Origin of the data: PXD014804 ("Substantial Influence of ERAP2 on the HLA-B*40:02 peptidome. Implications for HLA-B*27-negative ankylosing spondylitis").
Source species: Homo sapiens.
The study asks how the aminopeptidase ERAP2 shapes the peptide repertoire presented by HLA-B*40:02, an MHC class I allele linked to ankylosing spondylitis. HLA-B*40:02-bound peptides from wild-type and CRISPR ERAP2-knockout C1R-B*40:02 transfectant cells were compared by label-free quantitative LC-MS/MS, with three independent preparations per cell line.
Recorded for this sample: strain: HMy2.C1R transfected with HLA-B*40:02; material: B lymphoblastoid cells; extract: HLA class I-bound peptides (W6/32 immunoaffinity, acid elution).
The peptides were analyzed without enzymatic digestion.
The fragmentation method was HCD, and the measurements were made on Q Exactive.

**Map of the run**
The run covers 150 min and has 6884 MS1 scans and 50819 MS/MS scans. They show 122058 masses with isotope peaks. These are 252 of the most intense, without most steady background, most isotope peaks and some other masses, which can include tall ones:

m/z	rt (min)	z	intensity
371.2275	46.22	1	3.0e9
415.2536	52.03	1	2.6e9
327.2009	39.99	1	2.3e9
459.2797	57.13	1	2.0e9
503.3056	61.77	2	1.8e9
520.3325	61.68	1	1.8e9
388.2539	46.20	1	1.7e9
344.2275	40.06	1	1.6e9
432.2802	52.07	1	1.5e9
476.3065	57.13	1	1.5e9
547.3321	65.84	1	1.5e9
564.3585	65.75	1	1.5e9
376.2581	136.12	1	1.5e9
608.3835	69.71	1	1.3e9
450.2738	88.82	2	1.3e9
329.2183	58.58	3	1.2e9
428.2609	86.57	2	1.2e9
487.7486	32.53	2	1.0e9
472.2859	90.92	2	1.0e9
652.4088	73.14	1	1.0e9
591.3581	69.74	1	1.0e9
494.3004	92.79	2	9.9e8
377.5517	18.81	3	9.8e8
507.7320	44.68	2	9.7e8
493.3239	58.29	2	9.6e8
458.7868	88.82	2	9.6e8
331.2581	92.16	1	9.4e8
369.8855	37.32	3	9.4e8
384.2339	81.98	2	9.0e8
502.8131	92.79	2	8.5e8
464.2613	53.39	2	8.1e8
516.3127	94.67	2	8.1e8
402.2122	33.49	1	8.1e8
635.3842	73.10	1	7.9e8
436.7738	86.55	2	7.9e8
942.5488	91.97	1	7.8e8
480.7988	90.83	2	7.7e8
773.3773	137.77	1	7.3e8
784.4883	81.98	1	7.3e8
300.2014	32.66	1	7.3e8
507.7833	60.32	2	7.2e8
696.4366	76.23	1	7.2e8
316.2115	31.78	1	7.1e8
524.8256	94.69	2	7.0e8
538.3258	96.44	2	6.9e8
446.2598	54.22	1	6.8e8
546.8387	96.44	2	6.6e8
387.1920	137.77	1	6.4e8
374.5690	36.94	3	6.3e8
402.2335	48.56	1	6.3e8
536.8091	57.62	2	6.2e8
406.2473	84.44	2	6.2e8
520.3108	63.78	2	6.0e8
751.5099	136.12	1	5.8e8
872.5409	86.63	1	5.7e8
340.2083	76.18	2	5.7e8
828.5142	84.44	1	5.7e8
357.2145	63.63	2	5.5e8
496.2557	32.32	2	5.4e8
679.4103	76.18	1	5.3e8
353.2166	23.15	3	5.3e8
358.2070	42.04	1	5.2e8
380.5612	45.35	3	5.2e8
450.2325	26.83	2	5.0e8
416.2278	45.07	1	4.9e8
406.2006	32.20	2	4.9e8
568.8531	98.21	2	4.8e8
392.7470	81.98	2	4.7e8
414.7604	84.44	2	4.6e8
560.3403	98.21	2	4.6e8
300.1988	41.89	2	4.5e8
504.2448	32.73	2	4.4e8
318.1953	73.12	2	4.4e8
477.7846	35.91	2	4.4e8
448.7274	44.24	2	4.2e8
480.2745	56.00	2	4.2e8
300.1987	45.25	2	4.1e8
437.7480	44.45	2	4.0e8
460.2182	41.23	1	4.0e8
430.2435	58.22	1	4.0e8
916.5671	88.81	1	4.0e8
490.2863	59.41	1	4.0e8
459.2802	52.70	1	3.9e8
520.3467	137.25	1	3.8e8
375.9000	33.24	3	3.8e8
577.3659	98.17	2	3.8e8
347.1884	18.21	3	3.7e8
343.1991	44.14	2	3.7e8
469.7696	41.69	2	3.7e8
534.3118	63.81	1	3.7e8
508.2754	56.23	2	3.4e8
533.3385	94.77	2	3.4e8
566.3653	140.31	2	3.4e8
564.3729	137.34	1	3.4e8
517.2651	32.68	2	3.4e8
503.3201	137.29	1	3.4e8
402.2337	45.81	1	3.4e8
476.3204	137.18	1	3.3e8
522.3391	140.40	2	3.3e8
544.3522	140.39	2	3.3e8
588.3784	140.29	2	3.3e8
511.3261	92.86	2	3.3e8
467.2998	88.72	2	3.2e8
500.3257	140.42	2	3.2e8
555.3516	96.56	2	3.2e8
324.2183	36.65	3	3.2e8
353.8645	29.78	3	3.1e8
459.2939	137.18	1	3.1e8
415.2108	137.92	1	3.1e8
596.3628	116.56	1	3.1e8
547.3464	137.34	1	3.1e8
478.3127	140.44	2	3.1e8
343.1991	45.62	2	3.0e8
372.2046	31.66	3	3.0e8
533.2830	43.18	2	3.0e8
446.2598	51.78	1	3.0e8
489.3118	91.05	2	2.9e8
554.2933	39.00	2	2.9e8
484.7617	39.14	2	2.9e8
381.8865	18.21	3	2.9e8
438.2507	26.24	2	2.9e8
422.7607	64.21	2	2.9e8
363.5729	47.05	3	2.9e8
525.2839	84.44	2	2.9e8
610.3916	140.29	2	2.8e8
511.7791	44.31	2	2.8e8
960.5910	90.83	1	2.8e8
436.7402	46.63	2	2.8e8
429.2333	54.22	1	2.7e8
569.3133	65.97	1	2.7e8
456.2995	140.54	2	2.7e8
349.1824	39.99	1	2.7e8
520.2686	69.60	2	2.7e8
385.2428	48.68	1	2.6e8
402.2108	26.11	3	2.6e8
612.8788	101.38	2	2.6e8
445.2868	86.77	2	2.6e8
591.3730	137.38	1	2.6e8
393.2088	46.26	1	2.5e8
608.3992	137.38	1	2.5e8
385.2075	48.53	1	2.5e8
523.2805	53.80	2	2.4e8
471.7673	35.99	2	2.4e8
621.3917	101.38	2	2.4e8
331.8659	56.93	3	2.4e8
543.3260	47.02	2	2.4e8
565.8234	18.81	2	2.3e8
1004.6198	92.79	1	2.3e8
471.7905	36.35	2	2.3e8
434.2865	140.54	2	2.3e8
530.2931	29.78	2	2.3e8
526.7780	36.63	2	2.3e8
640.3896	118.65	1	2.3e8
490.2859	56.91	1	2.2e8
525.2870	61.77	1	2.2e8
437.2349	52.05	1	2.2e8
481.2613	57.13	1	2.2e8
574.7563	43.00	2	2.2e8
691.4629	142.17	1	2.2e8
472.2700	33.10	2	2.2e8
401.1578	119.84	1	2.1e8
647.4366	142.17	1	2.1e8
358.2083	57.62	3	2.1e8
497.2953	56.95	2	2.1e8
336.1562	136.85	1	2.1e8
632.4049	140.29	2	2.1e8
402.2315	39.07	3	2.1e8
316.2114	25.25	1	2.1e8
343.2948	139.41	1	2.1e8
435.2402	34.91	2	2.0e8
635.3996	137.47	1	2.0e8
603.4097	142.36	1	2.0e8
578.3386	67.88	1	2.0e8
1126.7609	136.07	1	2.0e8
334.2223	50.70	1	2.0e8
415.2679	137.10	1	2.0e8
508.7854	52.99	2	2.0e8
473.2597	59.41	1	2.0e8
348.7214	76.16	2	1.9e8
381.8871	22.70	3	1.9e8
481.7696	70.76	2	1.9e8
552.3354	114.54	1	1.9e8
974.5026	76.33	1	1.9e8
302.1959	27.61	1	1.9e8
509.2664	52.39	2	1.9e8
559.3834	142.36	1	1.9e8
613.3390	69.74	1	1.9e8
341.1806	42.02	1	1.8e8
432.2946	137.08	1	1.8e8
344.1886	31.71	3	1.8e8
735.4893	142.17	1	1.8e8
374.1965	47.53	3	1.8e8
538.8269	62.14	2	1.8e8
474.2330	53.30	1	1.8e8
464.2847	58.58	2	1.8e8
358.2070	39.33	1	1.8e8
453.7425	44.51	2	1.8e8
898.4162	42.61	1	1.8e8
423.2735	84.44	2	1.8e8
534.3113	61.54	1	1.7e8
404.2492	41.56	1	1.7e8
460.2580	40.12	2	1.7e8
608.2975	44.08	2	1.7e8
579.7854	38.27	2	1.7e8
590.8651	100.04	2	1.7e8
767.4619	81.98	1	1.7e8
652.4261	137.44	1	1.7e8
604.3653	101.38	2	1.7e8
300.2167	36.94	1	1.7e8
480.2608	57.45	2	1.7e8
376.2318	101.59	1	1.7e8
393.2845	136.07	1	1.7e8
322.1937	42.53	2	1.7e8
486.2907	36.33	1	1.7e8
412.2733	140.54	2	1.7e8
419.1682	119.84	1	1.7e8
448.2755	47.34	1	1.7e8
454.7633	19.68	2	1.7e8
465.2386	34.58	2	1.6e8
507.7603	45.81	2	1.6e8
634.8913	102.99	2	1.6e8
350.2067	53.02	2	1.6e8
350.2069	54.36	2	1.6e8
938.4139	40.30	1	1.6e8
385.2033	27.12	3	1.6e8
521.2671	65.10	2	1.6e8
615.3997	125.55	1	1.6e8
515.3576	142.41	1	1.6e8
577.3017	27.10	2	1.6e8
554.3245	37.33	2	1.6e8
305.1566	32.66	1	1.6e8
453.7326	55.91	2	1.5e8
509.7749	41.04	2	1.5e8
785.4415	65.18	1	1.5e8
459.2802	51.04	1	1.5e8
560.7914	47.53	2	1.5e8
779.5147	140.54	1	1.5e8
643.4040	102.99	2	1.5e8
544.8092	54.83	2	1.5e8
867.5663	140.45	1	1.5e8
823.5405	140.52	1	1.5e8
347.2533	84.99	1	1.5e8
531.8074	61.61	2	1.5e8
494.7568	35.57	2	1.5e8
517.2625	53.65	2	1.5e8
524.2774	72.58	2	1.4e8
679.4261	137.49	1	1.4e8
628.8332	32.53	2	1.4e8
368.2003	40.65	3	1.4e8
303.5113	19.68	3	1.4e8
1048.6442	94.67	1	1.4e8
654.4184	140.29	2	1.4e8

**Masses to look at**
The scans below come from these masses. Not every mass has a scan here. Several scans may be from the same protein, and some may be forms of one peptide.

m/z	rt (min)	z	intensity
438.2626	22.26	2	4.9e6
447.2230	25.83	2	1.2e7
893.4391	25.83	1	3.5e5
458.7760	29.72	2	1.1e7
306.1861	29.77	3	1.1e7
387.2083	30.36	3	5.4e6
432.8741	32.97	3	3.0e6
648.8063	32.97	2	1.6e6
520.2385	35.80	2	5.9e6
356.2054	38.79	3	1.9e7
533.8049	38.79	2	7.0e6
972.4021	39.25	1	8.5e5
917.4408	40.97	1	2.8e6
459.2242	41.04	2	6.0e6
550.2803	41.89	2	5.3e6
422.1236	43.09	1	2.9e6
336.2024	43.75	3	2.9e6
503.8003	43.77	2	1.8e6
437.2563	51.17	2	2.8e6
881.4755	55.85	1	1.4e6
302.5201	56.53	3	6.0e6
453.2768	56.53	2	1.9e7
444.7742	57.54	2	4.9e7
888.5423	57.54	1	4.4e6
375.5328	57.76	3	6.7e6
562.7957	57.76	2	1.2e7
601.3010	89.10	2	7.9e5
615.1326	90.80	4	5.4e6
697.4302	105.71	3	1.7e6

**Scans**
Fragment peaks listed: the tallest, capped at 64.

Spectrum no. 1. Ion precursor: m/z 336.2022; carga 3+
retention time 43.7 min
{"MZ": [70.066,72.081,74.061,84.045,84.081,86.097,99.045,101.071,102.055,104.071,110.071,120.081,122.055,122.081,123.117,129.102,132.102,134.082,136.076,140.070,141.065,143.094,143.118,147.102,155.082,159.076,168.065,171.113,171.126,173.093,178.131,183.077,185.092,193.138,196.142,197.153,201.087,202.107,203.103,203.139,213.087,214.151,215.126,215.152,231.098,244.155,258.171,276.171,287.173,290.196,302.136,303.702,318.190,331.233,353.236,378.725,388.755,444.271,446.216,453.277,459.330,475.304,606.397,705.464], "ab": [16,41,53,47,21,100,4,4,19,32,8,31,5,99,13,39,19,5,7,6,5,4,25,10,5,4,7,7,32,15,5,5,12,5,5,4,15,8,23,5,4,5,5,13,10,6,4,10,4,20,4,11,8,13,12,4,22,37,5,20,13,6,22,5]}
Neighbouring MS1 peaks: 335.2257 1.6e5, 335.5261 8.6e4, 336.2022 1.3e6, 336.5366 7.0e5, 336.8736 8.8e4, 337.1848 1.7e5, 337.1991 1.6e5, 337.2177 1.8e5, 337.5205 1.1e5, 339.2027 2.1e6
Top candidate: TEAVFKKAL 0.99
Protein: U3 small nucleolar RNA-associated protein 6 homolog (UTP6, Q9NYH9)
Annotated peaks: {"72.081": "imm V", "74.061": "a(1)", "84.045": "imm E-H2O", "84.081": "imm K-NH3", "86.097": "imm L/I", "102.055": "imm E", "120.081": "imm F", "132.102": "y(1)", "143.118": "internal AV-CO", "171.113": "internal AV", "173.093": "internal EA-CO", "183.077": "internal EA-H2O", "201.087": "internal EA", "203.103": "a(2)", "203.139": "y(2)", "213.087": "b(2)-H2O", "231.098": "b(2)", "276.171": "internal FK", "302.136": "b(3)", "303.702": "y(5)++", "331.233": "y(3)", "353.236": "y(6)++", "388.755": "y(7)++", "444.271": "y(8)-H2O++", "453.277": "y(8)++", "459.330": "y(4)", "475.304": "internal FKKA", "606.397": "y(5)", "705.464": "y(6)"}

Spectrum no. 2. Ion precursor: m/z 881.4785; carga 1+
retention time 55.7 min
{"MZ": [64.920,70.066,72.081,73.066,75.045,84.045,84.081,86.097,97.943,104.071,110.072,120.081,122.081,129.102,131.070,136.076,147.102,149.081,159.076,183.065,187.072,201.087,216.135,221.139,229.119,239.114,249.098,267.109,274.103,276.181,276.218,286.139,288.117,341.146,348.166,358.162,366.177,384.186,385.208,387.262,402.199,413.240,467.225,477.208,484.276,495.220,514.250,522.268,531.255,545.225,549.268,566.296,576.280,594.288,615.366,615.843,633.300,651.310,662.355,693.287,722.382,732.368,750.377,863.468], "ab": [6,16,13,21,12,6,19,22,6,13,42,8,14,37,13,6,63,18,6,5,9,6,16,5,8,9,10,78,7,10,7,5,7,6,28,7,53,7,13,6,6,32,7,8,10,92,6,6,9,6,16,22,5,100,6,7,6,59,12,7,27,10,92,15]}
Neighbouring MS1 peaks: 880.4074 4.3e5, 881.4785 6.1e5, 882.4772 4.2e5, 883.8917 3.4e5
Top candidate: HEVEVGVL 0.90
Protein: Protein ELYS (AHCTF1, Q8WYP5)
Annotated peaks: {"72.081": "imm V", "84.045": "imm E-H2O", "86.097": "imm L/I", "110.072": "imm H", "229.119": "internal EV", "239.114": "a(2)", "267.109": "b(2)", "286.139": "internal EVG", "358.162": "internal EVE", "366.177": "b(3)", "385.208": "internal VEVG", "387.262": "y(4)", "467.225": "a(4)", "477.208": "b(4)-H2O", "495.220": "b(4)", "566.296": "a(5)", "576.280": "b(5)-H2O", "594.288": "b(5)", "615.366": "y(6)", "633.300": "b(6)-H2O", "651.310": "b(6)", "722.382": "a(7)", "732.368": "b(7)-H2O", "750.377": "b(7)", "863.468": "prec-H2O"}

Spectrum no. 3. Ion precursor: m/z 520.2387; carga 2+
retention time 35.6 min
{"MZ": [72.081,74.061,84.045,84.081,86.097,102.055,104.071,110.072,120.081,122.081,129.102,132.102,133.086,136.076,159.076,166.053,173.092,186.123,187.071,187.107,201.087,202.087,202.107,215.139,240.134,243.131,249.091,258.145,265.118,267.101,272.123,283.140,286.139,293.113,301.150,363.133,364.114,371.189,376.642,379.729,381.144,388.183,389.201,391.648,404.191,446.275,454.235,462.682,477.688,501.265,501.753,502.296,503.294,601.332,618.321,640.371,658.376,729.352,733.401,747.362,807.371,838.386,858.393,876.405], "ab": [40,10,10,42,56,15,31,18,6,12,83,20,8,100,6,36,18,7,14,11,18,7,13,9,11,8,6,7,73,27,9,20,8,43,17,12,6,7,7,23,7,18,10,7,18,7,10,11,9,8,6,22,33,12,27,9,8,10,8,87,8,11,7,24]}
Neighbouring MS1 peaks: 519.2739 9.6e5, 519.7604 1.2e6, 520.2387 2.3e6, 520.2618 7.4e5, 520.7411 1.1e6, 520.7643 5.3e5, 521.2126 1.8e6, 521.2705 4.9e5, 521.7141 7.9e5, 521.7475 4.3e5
Top candidate: YEEDGARSI 0.60; YEEDGSRAI 0.40
Different peptides fit this precursor.
Protein: Alpha-centractin (ACTR1A, P61163), if the peptide is right
Annotated peaks under the best match: {"84.045": "imm E-H2O", "86.097": "imm L/I", "102.055": "imm E", "132.102": "y(1)", "136.076": "imm Y", "265.118": "a(2)", "293.113": "b(2)", "301.150": "y(6)-NH3++", "446.275": "y(4)", "503.294": "y(5)", "618.321": "y(6)", "729.352": "y(7)-H2O", "747.362": "y(7)", "858.393": "y(8)-H2O", "876.405": "y(8)"}

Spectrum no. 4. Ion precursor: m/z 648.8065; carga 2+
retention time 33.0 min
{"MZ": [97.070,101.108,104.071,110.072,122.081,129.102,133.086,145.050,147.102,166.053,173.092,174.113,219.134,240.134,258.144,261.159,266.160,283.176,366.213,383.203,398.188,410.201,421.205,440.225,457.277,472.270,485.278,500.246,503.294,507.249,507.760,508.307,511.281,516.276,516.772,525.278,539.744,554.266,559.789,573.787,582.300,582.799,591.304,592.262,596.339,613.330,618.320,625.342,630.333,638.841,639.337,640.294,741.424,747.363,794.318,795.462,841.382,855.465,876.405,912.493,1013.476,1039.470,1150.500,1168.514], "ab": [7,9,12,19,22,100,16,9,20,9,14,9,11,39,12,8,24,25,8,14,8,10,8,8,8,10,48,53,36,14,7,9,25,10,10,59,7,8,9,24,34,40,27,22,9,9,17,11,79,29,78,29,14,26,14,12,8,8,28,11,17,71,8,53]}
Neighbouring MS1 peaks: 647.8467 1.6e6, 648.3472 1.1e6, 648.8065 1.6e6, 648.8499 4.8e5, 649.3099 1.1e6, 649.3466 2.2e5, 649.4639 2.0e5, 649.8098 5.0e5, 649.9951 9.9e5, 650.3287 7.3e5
Top candidate: KEYEEDGARSI 0.98
Protein: Alpha-centractin (ACTR1A, P61163)
Annotated peaks: {"101.108": "a(1)", "219.134": "y(2)", "240.134": "b(2)-H2O", "258.144": "b(2)", "421.205": "b(3)", "485.278": "y(5)-H2O", "503.294": "y(5)", "539.744": "b(9)++", "618.320": "y(6)", "640.294": "prec-NH3++", "747.363": "y(7)", "794.318": "b(6)", "876.405": "y(8)", "1039.470": "y(9)", "1150.500": "y(10)-H2O", "1168.514": "y(10)"}
Probable co-eluting peptide: REVDLKNGHNL, 2+, precursor 647.85. Ions: y(3) 383.203, y(4) 440.225, b(4) 500.246, y(5) 554.266, b(5) 613.330, b(6) 741.424, b(7) 855.465, b(8) 912.493

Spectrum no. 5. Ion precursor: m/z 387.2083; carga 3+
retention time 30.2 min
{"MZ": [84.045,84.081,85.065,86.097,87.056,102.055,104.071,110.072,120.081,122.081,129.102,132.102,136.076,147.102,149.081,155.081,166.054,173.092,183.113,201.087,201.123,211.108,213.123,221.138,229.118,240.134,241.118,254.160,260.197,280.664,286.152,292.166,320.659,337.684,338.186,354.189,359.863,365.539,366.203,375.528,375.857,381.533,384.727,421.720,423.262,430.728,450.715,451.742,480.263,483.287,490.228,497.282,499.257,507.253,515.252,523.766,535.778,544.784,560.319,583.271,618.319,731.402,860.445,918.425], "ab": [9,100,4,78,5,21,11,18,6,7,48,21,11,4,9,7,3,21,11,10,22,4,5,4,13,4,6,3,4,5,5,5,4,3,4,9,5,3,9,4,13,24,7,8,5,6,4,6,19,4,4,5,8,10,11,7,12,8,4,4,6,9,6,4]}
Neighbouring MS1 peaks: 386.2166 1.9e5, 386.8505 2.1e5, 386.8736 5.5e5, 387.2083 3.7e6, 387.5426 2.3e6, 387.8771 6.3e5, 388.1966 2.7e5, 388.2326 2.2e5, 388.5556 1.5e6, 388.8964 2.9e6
Top candidate: KEVENHYKL 0.99
Protein: Histone PARylation factor 1 (HPF1, Q9NWY4)
Annotated peaks: {"84.045": "imm E-H2O", "84.081": "imm K-NH3", "86.097": "imm L/I", "87.056": "imm N", "102.055": "imm E", "110.072": "imm H", "132.102": "y(1)", "136.076": "imm Y", "240.134": "b(2)-H2O", "241.118": "b(2)-NH3", "260.197": "y(2)", "280.664": "y(4)++", "337.684": "y(5)++", "381.533": "prec-NH3+++", "423.262": "y(3)", "450.715": "b(7)++", "451.742": "y(7)++", "507.253": "y(8)-H2O++", "560.319": "y(4)", "583.271": "b(5)-NH3"}

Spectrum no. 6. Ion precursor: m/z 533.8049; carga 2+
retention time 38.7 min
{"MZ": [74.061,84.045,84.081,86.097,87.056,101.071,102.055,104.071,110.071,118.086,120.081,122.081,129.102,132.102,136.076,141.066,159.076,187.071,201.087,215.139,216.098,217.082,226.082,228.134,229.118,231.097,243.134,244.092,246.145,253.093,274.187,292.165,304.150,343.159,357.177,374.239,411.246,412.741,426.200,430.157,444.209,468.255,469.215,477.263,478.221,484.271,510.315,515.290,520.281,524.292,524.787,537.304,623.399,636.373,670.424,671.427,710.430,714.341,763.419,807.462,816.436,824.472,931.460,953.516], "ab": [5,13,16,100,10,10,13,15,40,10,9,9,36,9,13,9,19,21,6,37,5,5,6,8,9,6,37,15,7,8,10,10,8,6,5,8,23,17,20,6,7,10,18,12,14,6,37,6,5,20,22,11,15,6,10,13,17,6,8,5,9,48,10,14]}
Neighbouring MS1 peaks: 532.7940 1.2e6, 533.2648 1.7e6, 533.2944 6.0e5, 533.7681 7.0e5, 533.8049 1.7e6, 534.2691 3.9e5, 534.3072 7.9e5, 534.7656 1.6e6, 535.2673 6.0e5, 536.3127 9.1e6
Top candidate: IENSIVHRV 0.99
Protein: U3 small nucleolar RNA-associated protein 6 homolog (UTP6, Q9NYH9)
Annotated peaks: {"84.045": "imm E-H2O", "86.097": "imm L/I", "87.056": "imm N", "102.055": "imm E", "110.071": "imm H", "118.086": "y(1)", "215.139": "a(2)", "216.098": "internal EN-CO", "226.082": "internal EN-H2O", "243.134": "b(2)", "244.092": "internal EN", "274.187": "y(2)", "357.177": "b(3)", "411.246": "y(3)", "412.741": "y(7)++", "426.200": "b(4)-H2O", "444.209": "b(4)", "468.255": "y(8)-H2O++", "477.263": "y(8)++", "510.315": "y(4)", "623.399": "y(5)", "710.430": "y(6)", "824.472": "y(7)", "953.516": "y(8)"}

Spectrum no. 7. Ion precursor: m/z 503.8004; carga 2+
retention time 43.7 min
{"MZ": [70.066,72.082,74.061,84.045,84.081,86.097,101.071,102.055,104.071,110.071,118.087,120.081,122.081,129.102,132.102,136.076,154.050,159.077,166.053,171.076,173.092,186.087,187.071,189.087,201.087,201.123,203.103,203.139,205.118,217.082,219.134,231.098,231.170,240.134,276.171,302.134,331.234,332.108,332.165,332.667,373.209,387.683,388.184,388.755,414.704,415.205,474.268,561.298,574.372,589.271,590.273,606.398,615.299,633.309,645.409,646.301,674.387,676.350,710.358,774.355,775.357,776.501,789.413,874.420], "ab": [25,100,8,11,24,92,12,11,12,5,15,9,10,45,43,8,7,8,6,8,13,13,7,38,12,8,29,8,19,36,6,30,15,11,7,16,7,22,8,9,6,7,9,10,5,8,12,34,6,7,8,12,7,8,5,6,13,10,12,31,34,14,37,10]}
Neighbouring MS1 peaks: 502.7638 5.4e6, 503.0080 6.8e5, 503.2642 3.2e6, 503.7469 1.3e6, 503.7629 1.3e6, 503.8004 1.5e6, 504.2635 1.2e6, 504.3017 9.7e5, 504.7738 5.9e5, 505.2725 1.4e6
The same neutral mass as scan 1, at another charge and at about the same time. Recurring here: that scan's b(2), b(3), y(1), y(2), y(3), y(5) and y(7)++.
Top candidate: TEAVFKKAL 0.99
Protein: U3 small nucleolar RNA-associated protein 6 homolog (UTP6, Q9NYH9)
Annotated peaks: {"72.082": "imm V", "74.061": "a(1)", "84.045": "imm E-H2O", "84.081": "imm K-NH3", "86.097": "imm L/I", "102.055": "imm E", "120.081": "imm F", "132.102": "y(1)", "203.103": "a(2)", "203.139": "y(2)", "231.098": "b(2)", "302.134": "b(3)", "331.234": "y(3)", "388.755": "y(7)++", "606.398": "y(5)", "776.501": "y(7)"}

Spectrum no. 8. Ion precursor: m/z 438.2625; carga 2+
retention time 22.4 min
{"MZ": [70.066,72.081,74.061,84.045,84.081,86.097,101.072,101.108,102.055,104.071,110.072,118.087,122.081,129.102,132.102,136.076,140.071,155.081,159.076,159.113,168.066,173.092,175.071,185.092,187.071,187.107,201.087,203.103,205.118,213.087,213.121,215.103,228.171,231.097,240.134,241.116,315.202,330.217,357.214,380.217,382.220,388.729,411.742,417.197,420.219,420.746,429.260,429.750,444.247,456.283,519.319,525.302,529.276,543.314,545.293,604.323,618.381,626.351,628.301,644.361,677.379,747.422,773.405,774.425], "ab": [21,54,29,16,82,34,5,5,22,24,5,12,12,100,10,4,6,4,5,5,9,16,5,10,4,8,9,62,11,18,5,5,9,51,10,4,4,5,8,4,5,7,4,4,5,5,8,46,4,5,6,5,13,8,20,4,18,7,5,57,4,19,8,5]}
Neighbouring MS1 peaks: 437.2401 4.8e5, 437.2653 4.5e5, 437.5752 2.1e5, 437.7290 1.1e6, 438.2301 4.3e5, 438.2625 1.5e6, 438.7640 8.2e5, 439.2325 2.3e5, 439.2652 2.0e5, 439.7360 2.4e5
Top candidate: KEVKVSSV 0.99
Protein: Protein ELYS (AHCTF1, Q8WYP5)
Annotated peaks: {"72.081": "imm V", "84.045": "imm E-H2O", "84.081": "imm K-NH3", "101.108": "a(1)", "102.055": "imm E", "118.087": "y(1)", "187.107": "y(2)-H2O", "205.118": "y(2)", "240.134": "b(2)-H2O", "241.116": "b(2)-NH3", "315.202": "internal KVS", "357.214": "b(3)", "429.260": "prec-H2O++", "429.750": "prec-NH3++", "456.283": "internal EVKV", "519.319": "y(5)", "618.381": "y(6)", "747.422": "y(7)"}

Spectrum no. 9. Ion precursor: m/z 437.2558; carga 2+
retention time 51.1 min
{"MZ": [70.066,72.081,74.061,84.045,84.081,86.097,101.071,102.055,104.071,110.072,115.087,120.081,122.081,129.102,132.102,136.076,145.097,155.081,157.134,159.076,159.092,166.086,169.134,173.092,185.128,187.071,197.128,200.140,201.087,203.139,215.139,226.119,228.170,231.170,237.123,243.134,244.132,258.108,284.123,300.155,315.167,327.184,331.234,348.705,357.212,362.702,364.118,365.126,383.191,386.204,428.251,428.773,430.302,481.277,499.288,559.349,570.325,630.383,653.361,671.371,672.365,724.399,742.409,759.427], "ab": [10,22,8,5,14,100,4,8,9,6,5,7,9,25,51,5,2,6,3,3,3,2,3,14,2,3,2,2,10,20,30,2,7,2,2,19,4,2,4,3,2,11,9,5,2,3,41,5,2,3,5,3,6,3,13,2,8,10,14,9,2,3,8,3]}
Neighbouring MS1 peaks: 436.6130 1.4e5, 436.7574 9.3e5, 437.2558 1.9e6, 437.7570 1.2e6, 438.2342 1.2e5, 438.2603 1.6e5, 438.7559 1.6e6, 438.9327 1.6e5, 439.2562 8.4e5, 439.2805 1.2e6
Top candidate: KDAALATAL 0.99
Protein: Lamin-B1 (LMNB1, P20700)
Annotated peaks: {"74.061": "imm T", "84.081": "imm K-NH3", "86.097": "imm L/I", "132.102": "y(1)", "145.097": "internal AT-CO", "155.081": "internal AT-H2O", "159.076": "internal DA-CO", "173.092": "internal AT", "185.128": "y(2)-H2O", "187.071": "internal DA", "203.139": "y(2)", "226.119": "b(2)-H2O", "244.132": "b(2)", "258.108": "internal DAA", "315.167": "b(3)", "327.184": "b(7)-H2O++", "357.212": "y(4)-H2O", "362.702": "b(8)-H2O++", "386.204": "b(4)", "428.251": "prec-H2O++", "481.277": "b(5)-H2O", "499.288": "b(5)", "559.349": "y(6)", "570.325": "b(6)", "630.383": "y(7)", "653.361": "b(7)-H2O", "671.371": "b(7)", "724.399": "b(8)-H2O", "742.409": "b(8)"}

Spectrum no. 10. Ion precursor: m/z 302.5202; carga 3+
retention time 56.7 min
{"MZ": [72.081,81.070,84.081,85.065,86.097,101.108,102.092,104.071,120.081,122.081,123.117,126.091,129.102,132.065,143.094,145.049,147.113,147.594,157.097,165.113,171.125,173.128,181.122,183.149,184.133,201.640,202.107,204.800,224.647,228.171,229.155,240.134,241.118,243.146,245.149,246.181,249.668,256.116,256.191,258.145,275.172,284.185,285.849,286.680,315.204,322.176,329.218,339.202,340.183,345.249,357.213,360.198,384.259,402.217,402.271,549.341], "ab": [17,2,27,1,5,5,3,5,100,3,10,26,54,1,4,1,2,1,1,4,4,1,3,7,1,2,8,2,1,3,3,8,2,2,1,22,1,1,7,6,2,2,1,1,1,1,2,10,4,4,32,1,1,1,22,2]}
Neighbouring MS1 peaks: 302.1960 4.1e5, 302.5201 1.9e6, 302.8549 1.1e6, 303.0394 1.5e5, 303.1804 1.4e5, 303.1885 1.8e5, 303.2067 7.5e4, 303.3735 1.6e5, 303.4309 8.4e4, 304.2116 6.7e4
Top candidate: KEVFGVKV 0.99
Protein: G/T mismatch-specific thymine DNA glycosylase (TDG, Q13569)
Annotated peaks: {"72.081": "imm V", "84.081": "imm K-NH3", "101.108": "a(1)", "120.081": "imm F", "129.102": "internal GV-CO", "157.097": "internal GV", "173.128": "y(3)++", "201.640": "y(4)++", "228.171": "y(2)-H2O", "229.155": "y(2)-NH3", "240.134": "b(2)-H2O", "241.118": "b(2)-NH3", "246.181": "y(2)", "258.145": "b(2)", "275.172": "y(5)++", "322.176": "b(6)-NH3++", "329.218": "a(3)", "339.202": "b(3)-H2O", "340.183": "b(3)-NH3", "345.249": "y(3)", "357.213": "b(3)", "384.259": "y(4)-H2O", "402.271": "y(4)", "549.341": "y(5)"}

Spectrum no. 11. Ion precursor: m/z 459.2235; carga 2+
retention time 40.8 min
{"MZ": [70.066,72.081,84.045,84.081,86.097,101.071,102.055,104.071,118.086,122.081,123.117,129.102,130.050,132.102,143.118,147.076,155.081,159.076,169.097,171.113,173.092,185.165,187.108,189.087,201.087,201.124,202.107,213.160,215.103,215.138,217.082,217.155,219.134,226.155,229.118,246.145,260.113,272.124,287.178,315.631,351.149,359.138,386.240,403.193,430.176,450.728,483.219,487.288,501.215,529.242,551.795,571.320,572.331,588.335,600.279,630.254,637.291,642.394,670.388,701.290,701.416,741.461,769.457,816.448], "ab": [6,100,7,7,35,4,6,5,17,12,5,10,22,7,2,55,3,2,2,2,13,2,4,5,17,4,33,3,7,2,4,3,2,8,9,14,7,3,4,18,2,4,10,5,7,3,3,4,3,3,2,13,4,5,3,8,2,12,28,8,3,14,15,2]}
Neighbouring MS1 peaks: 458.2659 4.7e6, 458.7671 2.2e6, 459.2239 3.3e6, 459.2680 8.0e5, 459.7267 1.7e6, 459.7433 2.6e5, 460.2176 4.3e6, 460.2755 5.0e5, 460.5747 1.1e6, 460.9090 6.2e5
Top candidate: AEAPNM(+15.99)AVV 0.99
Protein: G/T mismatch-specific thymine DNA glycosylase (TDG, Q13569)
Annotated peaks: {"70.066": "imm P", "72.081": "imm V", "84.045": "imm E-H2O", "102.055": "imm E", "118.086": "y(1)", "173.092": "a(2)", "201.087": "b(2)", "217.155": "y(2)", "272.124": "b(3)", "359.138": "internal PNM(+15.99)", "430.176": "internal APNM(+15.99)", "483.219": "b(5)", "529.242": "internal PNM(+15.99)AV", "630.254": "b(6)", "637.291": "b(7)-CH4SO", "701.290": "b(7)"}

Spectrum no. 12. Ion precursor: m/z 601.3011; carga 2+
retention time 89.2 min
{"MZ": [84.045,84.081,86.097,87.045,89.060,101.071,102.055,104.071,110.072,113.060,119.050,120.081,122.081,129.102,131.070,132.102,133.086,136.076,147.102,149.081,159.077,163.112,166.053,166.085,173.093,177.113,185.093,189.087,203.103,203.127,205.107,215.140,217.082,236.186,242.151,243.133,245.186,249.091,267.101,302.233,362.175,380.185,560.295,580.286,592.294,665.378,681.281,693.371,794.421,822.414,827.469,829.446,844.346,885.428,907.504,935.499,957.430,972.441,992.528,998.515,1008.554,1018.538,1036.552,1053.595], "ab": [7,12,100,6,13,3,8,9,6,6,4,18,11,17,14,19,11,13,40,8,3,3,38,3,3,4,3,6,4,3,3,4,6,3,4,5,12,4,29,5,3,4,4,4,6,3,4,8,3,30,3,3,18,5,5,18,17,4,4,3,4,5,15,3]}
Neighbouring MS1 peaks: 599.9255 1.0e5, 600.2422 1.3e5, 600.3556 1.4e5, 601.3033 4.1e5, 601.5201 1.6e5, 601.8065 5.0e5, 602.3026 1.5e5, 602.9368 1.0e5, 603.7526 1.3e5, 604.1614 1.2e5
Top candidate: REFFLELTM(+15.99) 0.95
Protein: Cytoplasmic FMR1-interacting protein 2 (CYFIP2, Q96F07) (or a close relative)
Annotated peaks: {"84.045": "imm E-H2O", "86.097": "imm L/I", "102.055": "imm E", "120.081": "imm F", "166.053": "y(1)", "203.103": "y(2)-CH4SO", "215.140": "internal LT", "243.133": "internal LE", "249.091": "y(2)-H2O", "267.101": "y(2)", "362.175": "y(3)-H2O", "380.185": "y(3)", "580.286": "b(4)", "592.294": "prec-H2O++", "665.378": "a(5)", "693.371": "b(5)", "794.421": "a(6)", "822.414": "b(6)", "907.504": "a(7)", "935.499": "b(7)", "1008.554": "a(8)", "1018.538": "b(8)-H2O", "1036.552": "b(8)"}

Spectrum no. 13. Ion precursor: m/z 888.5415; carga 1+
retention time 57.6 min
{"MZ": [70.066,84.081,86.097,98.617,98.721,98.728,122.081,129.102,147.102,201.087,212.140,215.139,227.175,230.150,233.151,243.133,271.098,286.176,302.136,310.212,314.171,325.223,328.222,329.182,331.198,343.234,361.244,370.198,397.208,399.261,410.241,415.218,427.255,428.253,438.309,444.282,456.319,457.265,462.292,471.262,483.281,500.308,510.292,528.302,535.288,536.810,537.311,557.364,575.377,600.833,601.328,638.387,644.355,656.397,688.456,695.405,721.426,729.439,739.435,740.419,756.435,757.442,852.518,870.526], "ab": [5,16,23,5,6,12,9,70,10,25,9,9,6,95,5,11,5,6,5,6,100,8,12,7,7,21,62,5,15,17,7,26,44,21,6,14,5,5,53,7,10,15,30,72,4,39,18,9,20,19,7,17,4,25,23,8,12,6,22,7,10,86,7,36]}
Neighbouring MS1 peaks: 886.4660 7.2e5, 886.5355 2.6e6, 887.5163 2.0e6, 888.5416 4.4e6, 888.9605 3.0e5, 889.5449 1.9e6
Top candidate: AELLTKTL 0.99
Protein: G/T mismatch-specific thymine DNA glycosylase (TDG, Q13569)
Annotated peaks: {"84.081": "imm K-NH3", "86.097": "imm L/I", "201.087": "b(2)", "212.140": "internal TK-H2O", "215.139": "y(2)-H2O", "227.175": "internal LL", "230.150": "internal TK", "233.151": "y(2)", "243.133": "internal EL", "286.176": "a(3)", "310.212": "internal LLT-H2O", "314.171": "b(3)", "328.222": "internal LLT", "331.198": "internal TKT", "343.234": "y(3)-H2O", "361.244": "y(3)", "399.261": "a(4)", "427.255": "b(4)", "444.282": "y(4)-H2O", "456.319": "internal LLTK", "457.265": "internal ELLT", "462.292": "y(4)", "500.308": "a(5)", "510.292": "b(5)-H2O", "528.302": "b(5)", "557.364": "y(5)-H2O", "575.377": "y(5)", "638.387": "b(6)-H2O", "656.397": "b(6)", "688.456": "y(6)", "739.435": "b(7)-H2O", "740.419": "b(7)-NH3", "757.442": "b(7)", "870.526": "prec-H2O"}

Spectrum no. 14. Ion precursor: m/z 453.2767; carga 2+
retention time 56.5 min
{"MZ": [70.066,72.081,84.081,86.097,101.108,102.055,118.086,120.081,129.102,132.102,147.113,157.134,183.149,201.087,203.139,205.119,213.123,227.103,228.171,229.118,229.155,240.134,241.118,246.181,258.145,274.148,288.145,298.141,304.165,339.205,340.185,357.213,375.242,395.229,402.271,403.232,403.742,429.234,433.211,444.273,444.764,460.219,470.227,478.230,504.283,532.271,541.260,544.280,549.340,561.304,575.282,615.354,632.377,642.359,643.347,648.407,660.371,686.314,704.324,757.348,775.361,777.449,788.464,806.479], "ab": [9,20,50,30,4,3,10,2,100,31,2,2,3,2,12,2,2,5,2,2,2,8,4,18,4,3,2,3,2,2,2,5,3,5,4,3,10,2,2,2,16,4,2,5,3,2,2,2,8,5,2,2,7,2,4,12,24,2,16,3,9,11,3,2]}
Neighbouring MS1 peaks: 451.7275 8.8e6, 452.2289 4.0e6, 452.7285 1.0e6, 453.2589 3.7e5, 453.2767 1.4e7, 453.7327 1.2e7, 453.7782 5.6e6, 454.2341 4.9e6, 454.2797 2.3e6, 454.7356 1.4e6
The same neutral mass as scan 10, at another charge and at about the same time. Recurring here: scan 10's b(2), b(3), y(2), y(4) and y(5).
Top candidate: KEVFGVKV 0.99
Protein: G/T mismatch-specific thymine DNA glycosylase (TDG, Q13569)
Annotated peaks: {"72.081": "imm V", "84.081": "imm K-NH3", "101.108": "a(1)", "102.055": "imm E", "118.086": "y(1)", "120.081": "imm F", "228.171": "y(2)-H2O", "229.155": "y(2)-NH3", "240.134": "b(2)-H2O", "241.118": "b(2)-NH3", "246.181": "y(2)", "258.145": "b(2)", "304.165": "internal VFG", "339.205": "b(3)-H2O", "340.185": "b(3)-NH3", "357.213": "b(3)", "402.271": "y(4)", "403.232": "internal VFGV", "433.211": "internal EVFG", "444.273": "prec-H2O++", "444.764": "prec-NH3++", "504.283": "b(4)", "544.280": "b(5)-NH3", "549.340": "y(5)", "561.304": "b(5)", "632.377": "a(6)", "642.359": "b(6)-H2O", "643.347": "b(6)-NH3", "648.407": "y(6)", "660.371": "b(6)", "777.449": "y(7)", "788.464": "b(7)"}

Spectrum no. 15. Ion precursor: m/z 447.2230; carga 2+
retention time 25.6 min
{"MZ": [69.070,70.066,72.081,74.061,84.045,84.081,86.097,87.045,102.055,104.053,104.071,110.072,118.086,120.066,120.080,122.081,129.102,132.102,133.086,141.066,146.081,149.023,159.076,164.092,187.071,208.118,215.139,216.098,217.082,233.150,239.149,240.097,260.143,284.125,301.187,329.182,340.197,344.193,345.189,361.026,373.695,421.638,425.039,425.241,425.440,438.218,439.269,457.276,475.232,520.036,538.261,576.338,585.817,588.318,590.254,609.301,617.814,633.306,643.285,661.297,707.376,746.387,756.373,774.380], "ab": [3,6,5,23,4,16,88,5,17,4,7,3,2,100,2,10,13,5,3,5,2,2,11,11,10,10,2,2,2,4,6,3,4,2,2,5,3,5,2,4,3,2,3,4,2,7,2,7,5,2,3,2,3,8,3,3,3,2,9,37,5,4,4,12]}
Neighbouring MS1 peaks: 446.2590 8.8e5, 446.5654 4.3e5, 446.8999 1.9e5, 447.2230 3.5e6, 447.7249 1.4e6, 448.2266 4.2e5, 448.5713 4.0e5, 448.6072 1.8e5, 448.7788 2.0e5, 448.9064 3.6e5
Top candidate: GEMKGSAIT 0.99
Protein: Large ribosomal subunit protein uL14 (RPL23, P62829)
Annotated peaks: {"74.061": "imm T", "84.045": "imm E-H2O", "84.081": "imm K-NH3", "86.097": "imm L/I", "102.055": "y(1)-H2O", "104.053": "imm M", "120.066": "y(1)", "159.076": "a(2)", "187.071": "b(2)", "215.139": "y(2)-H2O", "216.098": "internal GSA", "233.150": "y(2)", "260.143": "internal MK", "329.182": "internal GSAI", "344.193": "internal KGSA", "345.189": "y(7)-H2O++", "438.218": "prec-H2O++", "576.338": "y(6)", "590.254": "b(6)", "633.306": "a(7)", "643.285": "b(7)-H2O", "661.297": "b(7)", "707.376": "y(7)", "746.387": "a(8)", "756.373": "b(8)-H2O", "774.380": "b(8)"}

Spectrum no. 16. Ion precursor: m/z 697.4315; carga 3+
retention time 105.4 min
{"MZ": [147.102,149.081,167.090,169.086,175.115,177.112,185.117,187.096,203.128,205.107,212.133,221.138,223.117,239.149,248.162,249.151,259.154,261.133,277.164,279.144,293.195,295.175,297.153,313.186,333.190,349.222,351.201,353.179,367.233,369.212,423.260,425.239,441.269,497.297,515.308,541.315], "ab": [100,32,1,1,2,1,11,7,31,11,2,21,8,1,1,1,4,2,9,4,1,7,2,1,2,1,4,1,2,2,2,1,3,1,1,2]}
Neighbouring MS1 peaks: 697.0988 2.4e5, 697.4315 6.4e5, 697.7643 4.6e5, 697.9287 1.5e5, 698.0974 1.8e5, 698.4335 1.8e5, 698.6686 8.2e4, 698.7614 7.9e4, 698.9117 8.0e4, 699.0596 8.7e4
Top candidate: no reliable match

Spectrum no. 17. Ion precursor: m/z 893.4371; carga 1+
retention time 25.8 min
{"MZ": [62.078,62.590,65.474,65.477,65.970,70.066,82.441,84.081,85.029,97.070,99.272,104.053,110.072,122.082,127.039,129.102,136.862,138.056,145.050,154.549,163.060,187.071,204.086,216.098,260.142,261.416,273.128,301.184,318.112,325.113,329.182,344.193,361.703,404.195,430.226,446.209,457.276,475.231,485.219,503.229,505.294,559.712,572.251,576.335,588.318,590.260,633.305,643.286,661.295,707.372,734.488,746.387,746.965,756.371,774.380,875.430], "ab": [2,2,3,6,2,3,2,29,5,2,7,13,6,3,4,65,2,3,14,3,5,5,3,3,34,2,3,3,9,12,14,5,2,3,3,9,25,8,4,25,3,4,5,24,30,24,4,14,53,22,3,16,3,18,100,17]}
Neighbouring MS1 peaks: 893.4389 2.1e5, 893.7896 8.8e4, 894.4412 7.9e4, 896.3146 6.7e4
The same neutral mass as scan 15, in a different charge state and at about the same time. Recurring here: that scan's b(2), b(6), b(7), b(8), y(6) and y(7).
Top candidate: GEMKGSAIT 0.99
Protein: Large ribosomal subunit protein uL14 (RPL23, P62829)
Annotated peaks: {"84.081": "imm K-NH3", "104.053": "imm M", "187.071": "b(2)", "216.098": "internal GSA", "260.142": "internal MK", "318.112": "b(3)", "329.182": "internal GSAI", "344.193": "internal KGSA", "404.195": "internal MKGS", "430.226": "y(5)-H2O", "446.209": "b(4)", "475.231": "a(5)", "485.219": "b(5)-H2O", "503.229": "b(5)", "572.251": "b(6)-H2O", "576.335": "y(6)", "590.260": "b(6)", "633.305": "a(7)", "643.286": "b(7)-H2O", "661.295": "b(7)", "707.372": "y(7)", "746.387": "a(8)", "756.371": "b(8)-H2O", "774.380": "b(8)", "875.430": "prec-H2O"}

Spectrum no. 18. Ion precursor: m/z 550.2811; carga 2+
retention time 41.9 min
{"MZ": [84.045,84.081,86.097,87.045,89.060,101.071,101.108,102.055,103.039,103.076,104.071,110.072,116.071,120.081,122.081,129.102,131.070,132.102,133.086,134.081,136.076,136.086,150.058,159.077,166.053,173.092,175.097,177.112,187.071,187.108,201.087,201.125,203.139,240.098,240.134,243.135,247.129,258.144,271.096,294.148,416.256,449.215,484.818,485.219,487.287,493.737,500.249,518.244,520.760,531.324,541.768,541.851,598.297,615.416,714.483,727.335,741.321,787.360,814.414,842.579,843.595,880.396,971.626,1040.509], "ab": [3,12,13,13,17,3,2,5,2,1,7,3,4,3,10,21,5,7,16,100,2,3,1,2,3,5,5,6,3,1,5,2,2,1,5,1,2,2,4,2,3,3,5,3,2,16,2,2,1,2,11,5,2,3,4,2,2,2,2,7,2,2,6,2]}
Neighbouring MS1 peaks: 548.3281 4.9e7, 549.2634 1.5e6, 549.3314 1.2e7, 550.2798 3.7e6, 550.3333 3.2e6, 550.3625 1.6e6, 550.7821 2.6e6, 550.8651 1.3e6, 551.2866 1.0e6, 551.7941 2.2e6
Top candidate: REYYERAL 0.90
Protein: U3 small nucleolar RNA-associated protein 6 homolog (UTP6, Q9NYH9)
Annotated peaks: {"84.045": "imm E-H2O", "86.097": "imm L/I", "102.055": "imm E", "132.102": "y(1)", "136.076": "imm Y", "203.139": "y(2)", "449.215": "b(3)", "541.768": "prec-NH3++", "741.321": "b(5)", "814.414": "y(6)", "880.396": "b(6)-NH3"}

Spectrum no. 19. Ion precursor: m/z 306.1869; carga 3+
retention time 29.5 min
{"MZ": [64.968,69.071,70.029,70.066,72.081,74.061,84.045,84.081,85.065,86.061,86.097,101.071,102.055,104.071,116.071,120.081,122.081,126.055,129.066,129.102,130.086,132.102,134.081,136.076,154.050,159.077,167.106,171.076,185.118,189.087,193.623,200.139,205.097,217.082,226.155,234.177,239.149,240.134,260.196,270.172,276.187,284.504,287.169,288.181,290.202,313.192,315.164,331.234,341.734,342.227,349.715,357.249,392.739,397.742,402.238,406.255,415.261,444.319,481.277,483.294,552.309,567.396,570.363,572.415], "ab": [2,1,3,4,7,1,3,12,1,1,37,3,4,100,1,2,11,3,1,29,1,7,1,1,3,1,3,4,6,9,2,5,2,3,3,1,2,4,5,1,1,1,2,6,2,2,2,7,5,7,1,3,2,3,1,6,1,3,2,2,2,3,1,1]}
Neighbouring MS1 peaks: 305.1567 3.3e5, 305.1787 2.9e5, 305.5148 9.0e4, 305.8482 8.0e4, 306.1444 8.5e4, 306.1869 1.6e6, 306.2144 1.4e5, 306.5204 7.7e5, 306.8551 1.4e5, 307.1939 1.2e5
Top candidate: SEQKIAKL 0.99
Protein: Lipopolysaccharide-responsive and beige-like anchor protein (LRBA, P50851)
Annotated peaks: {"84.045": "imm E-H2O", "84.081": "imm K-NH3", "86.097": "imm L/I", "101.071": "imm Q", "102.055": "imm E", "132.102": "y(1)", "189.087": "a(2)", "217.082": "b(2)", "260.196": "y(2)", "331.234": "y(3)", "342.227": "y(6)-NH3++", "406.255": "y(7)-H2O++", "415.261": "y(7)++", "444.319": "y(4)", "572.415": "y(5)"}

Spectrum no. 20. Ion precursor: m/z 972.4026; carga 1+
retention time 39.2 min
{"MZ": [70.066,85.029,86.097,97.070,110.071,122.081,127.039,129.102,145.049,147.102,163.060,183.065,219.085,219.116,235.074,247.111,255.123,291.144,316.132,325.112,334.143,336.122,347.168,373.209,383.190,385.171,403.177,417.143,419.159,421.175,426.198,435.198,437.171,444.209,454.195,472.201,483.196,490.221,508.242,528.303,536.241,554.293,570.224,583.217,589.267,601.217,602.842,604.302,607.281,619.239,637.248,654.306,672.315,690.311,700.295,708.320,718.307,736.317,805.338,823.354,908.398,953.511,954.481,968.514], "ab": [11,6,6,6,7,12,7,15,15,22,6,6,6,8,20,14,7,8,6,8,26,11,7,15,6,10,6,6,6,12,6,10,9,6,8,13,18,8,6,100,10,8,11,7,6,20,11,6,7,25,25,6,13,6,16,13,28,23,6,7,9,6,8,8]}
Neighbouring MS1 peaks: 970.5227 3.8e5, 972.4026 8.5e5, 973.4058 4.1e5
Top candidate: AETTSM(+15.99)VSM 0.99
Protein: Programmed cell death protein 10 (PDCD10, Q9BUL8)
Annotated peaks: {"316.132": "internal SM(+15.99)V-H2O", "334.143": "internal SM(+15.99)V", "336.122": "internal TSM(+15.99)", "385.171": "b(4)-H2O", "403.177": "b(4)", "421.175": "internal SM(+15.99)VS", "437.171": "internal TTSM(+15.99)", "472.201": "b(5)-H2O", "483.196": "y(4)", "490.221": "b(5)", "570.224": "y(5)", "619.239": "b(6)-H2O", "637.248": "b(6)", "672.315": "b(7)-CH4SO", "708.320": "a(7)", "718.307": "b(7)-H2O", "736.317": "b(7)", "805.338": "b(8)-H2O", "823.354": "b(8)", "908.398": "prec-CH4SO"}

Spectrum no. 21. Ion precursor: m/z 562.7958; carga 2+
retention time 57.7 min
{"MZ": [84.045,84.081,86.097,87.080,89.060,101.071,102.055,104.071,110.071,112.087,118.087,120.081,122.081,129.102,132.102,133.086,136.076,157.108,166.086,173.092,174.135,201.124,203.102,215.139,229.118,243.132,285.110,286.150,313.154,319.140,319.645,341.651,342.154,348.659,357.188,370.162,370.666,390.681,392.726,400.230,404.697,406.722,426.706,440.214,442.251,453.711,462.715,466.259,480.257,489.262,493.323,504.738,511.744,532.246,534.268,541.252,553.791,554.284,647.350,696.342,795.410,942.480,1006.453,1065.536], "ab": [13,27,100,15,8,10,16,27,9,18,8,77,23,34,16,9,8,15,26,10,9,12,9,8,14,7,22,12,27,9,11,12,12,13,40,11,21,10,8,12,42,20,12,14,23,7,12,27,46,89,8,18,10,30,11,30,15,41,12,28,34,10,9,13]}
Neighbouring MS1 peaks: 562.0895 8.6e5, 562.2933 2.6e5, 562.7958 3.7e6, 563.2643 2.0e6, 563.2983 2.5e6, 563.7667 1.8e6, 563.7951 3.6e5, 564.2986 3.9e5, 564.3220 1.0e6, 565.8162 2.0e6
Top candidate: RERAAEVFF 0.98
Protein: Alpha-centractin (ACTR1A, P61163)
Annotated peaks: {"84.045": "imm E-H2O", "102.055": "imm E", "112.087": "imm R-NH3", "120.081": "imm F", "166.086": "y(1)", "286.150": "b(2)", "313.154": "y(2)", "357.188": "b(6)++", "406.722": "b(7)++", "442.251": "b(3)", "480.257": "b(8)++", "553.791": "prec-H2O++", "554.284": "prec-NH3++", "696.342": "b(6)-NH3", "795.410": "b(7)-NH3", "942.480": "b(8)-NH3"}

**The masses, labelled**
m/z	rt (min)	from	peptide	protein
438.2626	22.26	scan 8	KEVKVSSV	AHCTF1
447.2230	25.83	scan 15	GEMKGSAIT	RPL23
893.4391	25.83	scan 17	GEMKGSAIT	RPL23
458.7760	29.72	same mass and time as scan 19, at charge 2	SEQKIAKL	LRBA
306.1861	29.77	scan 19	SEQKIAKL	LRBA
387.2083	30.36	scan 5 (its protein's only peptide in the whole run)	KEVENHYKL	HPF1 (rests on one peptide)
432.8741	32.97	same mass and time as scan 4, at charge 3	KEYEEDGARSI	ACTR1A
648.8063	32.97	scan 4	KEYEEDGARSI	ACTR1A
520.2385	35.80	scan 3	YEEDGARSI (uncertain)	ACTR1A, if the peptide is right
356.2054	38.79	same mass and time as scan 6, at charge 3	IENSIVHRV	UTP6
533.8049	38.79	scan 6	IENSIVHRV	UTP6
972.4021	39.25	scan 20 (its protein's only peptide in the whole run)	AETTSM(+15.99)VSM	PDCD10 (rests on one peptide)
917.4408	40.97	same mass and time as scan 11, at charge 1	AEAPNM(+15.99)AVV	TDG
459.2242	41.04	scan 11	AEAPNM(+15.99)AVV	TDG
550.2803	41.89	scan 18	REYYERAL	UTP6
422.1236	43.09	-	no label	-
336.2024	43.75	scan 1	TEAVFKKAL	UTP6
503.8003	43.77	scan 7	TEAVFKKAL	UTP6
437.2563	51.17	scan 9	KDAALATAL	LMNB1
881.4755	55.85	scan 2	HEVEVGVL	AHCTF1
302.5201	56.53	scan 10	KEVFGVKV	TDG
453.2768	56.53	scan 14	KEVFGVKV	TDG
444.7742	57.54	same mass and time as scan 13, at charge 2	AELLTKTL	TDG
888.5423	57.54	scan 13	AELLTKTL	TDG
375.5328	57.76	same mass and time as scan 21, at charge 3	RERAAEVFF	ACTR1A
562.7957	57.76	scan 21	RERAAEVFF	ACTR1A
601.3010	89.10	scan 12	REFFLELTM(+15.99)	CYFIP2 (or a close relative)
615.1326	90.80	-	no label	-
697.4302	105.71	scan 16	no label	-

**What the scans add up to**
- Scans 1, 6, 7 and 18: 3 peptides of U3 small nucleolar RNA-associated protein 6 homolog (UTP6, Q9NYH9). These scans cover residues 84-92, 457-465 and 530-537 of its 597 residues.
- Scans 2 and 8: 2 peptides of Protein ELYS (AHCTF1, Q8WYP5). These scans cover residues 1490-1497 and 1860-1867 of its 2266 residues.
- Scans 4 and 21: 2 peptides of Alpha-centractin (ACTR1A, P61163). These scans cover residues 121-129 and 361-371 of its 376 residues. Scan 3 may belong here too.
- Scans 10, 11, 13 and 14: 3 peptides of G/T mismatch-specific thymine DNA glycosylase (TDG, Q13569). These scans cover residues 27-35, 117-124 and 240-247 of its 410 residues.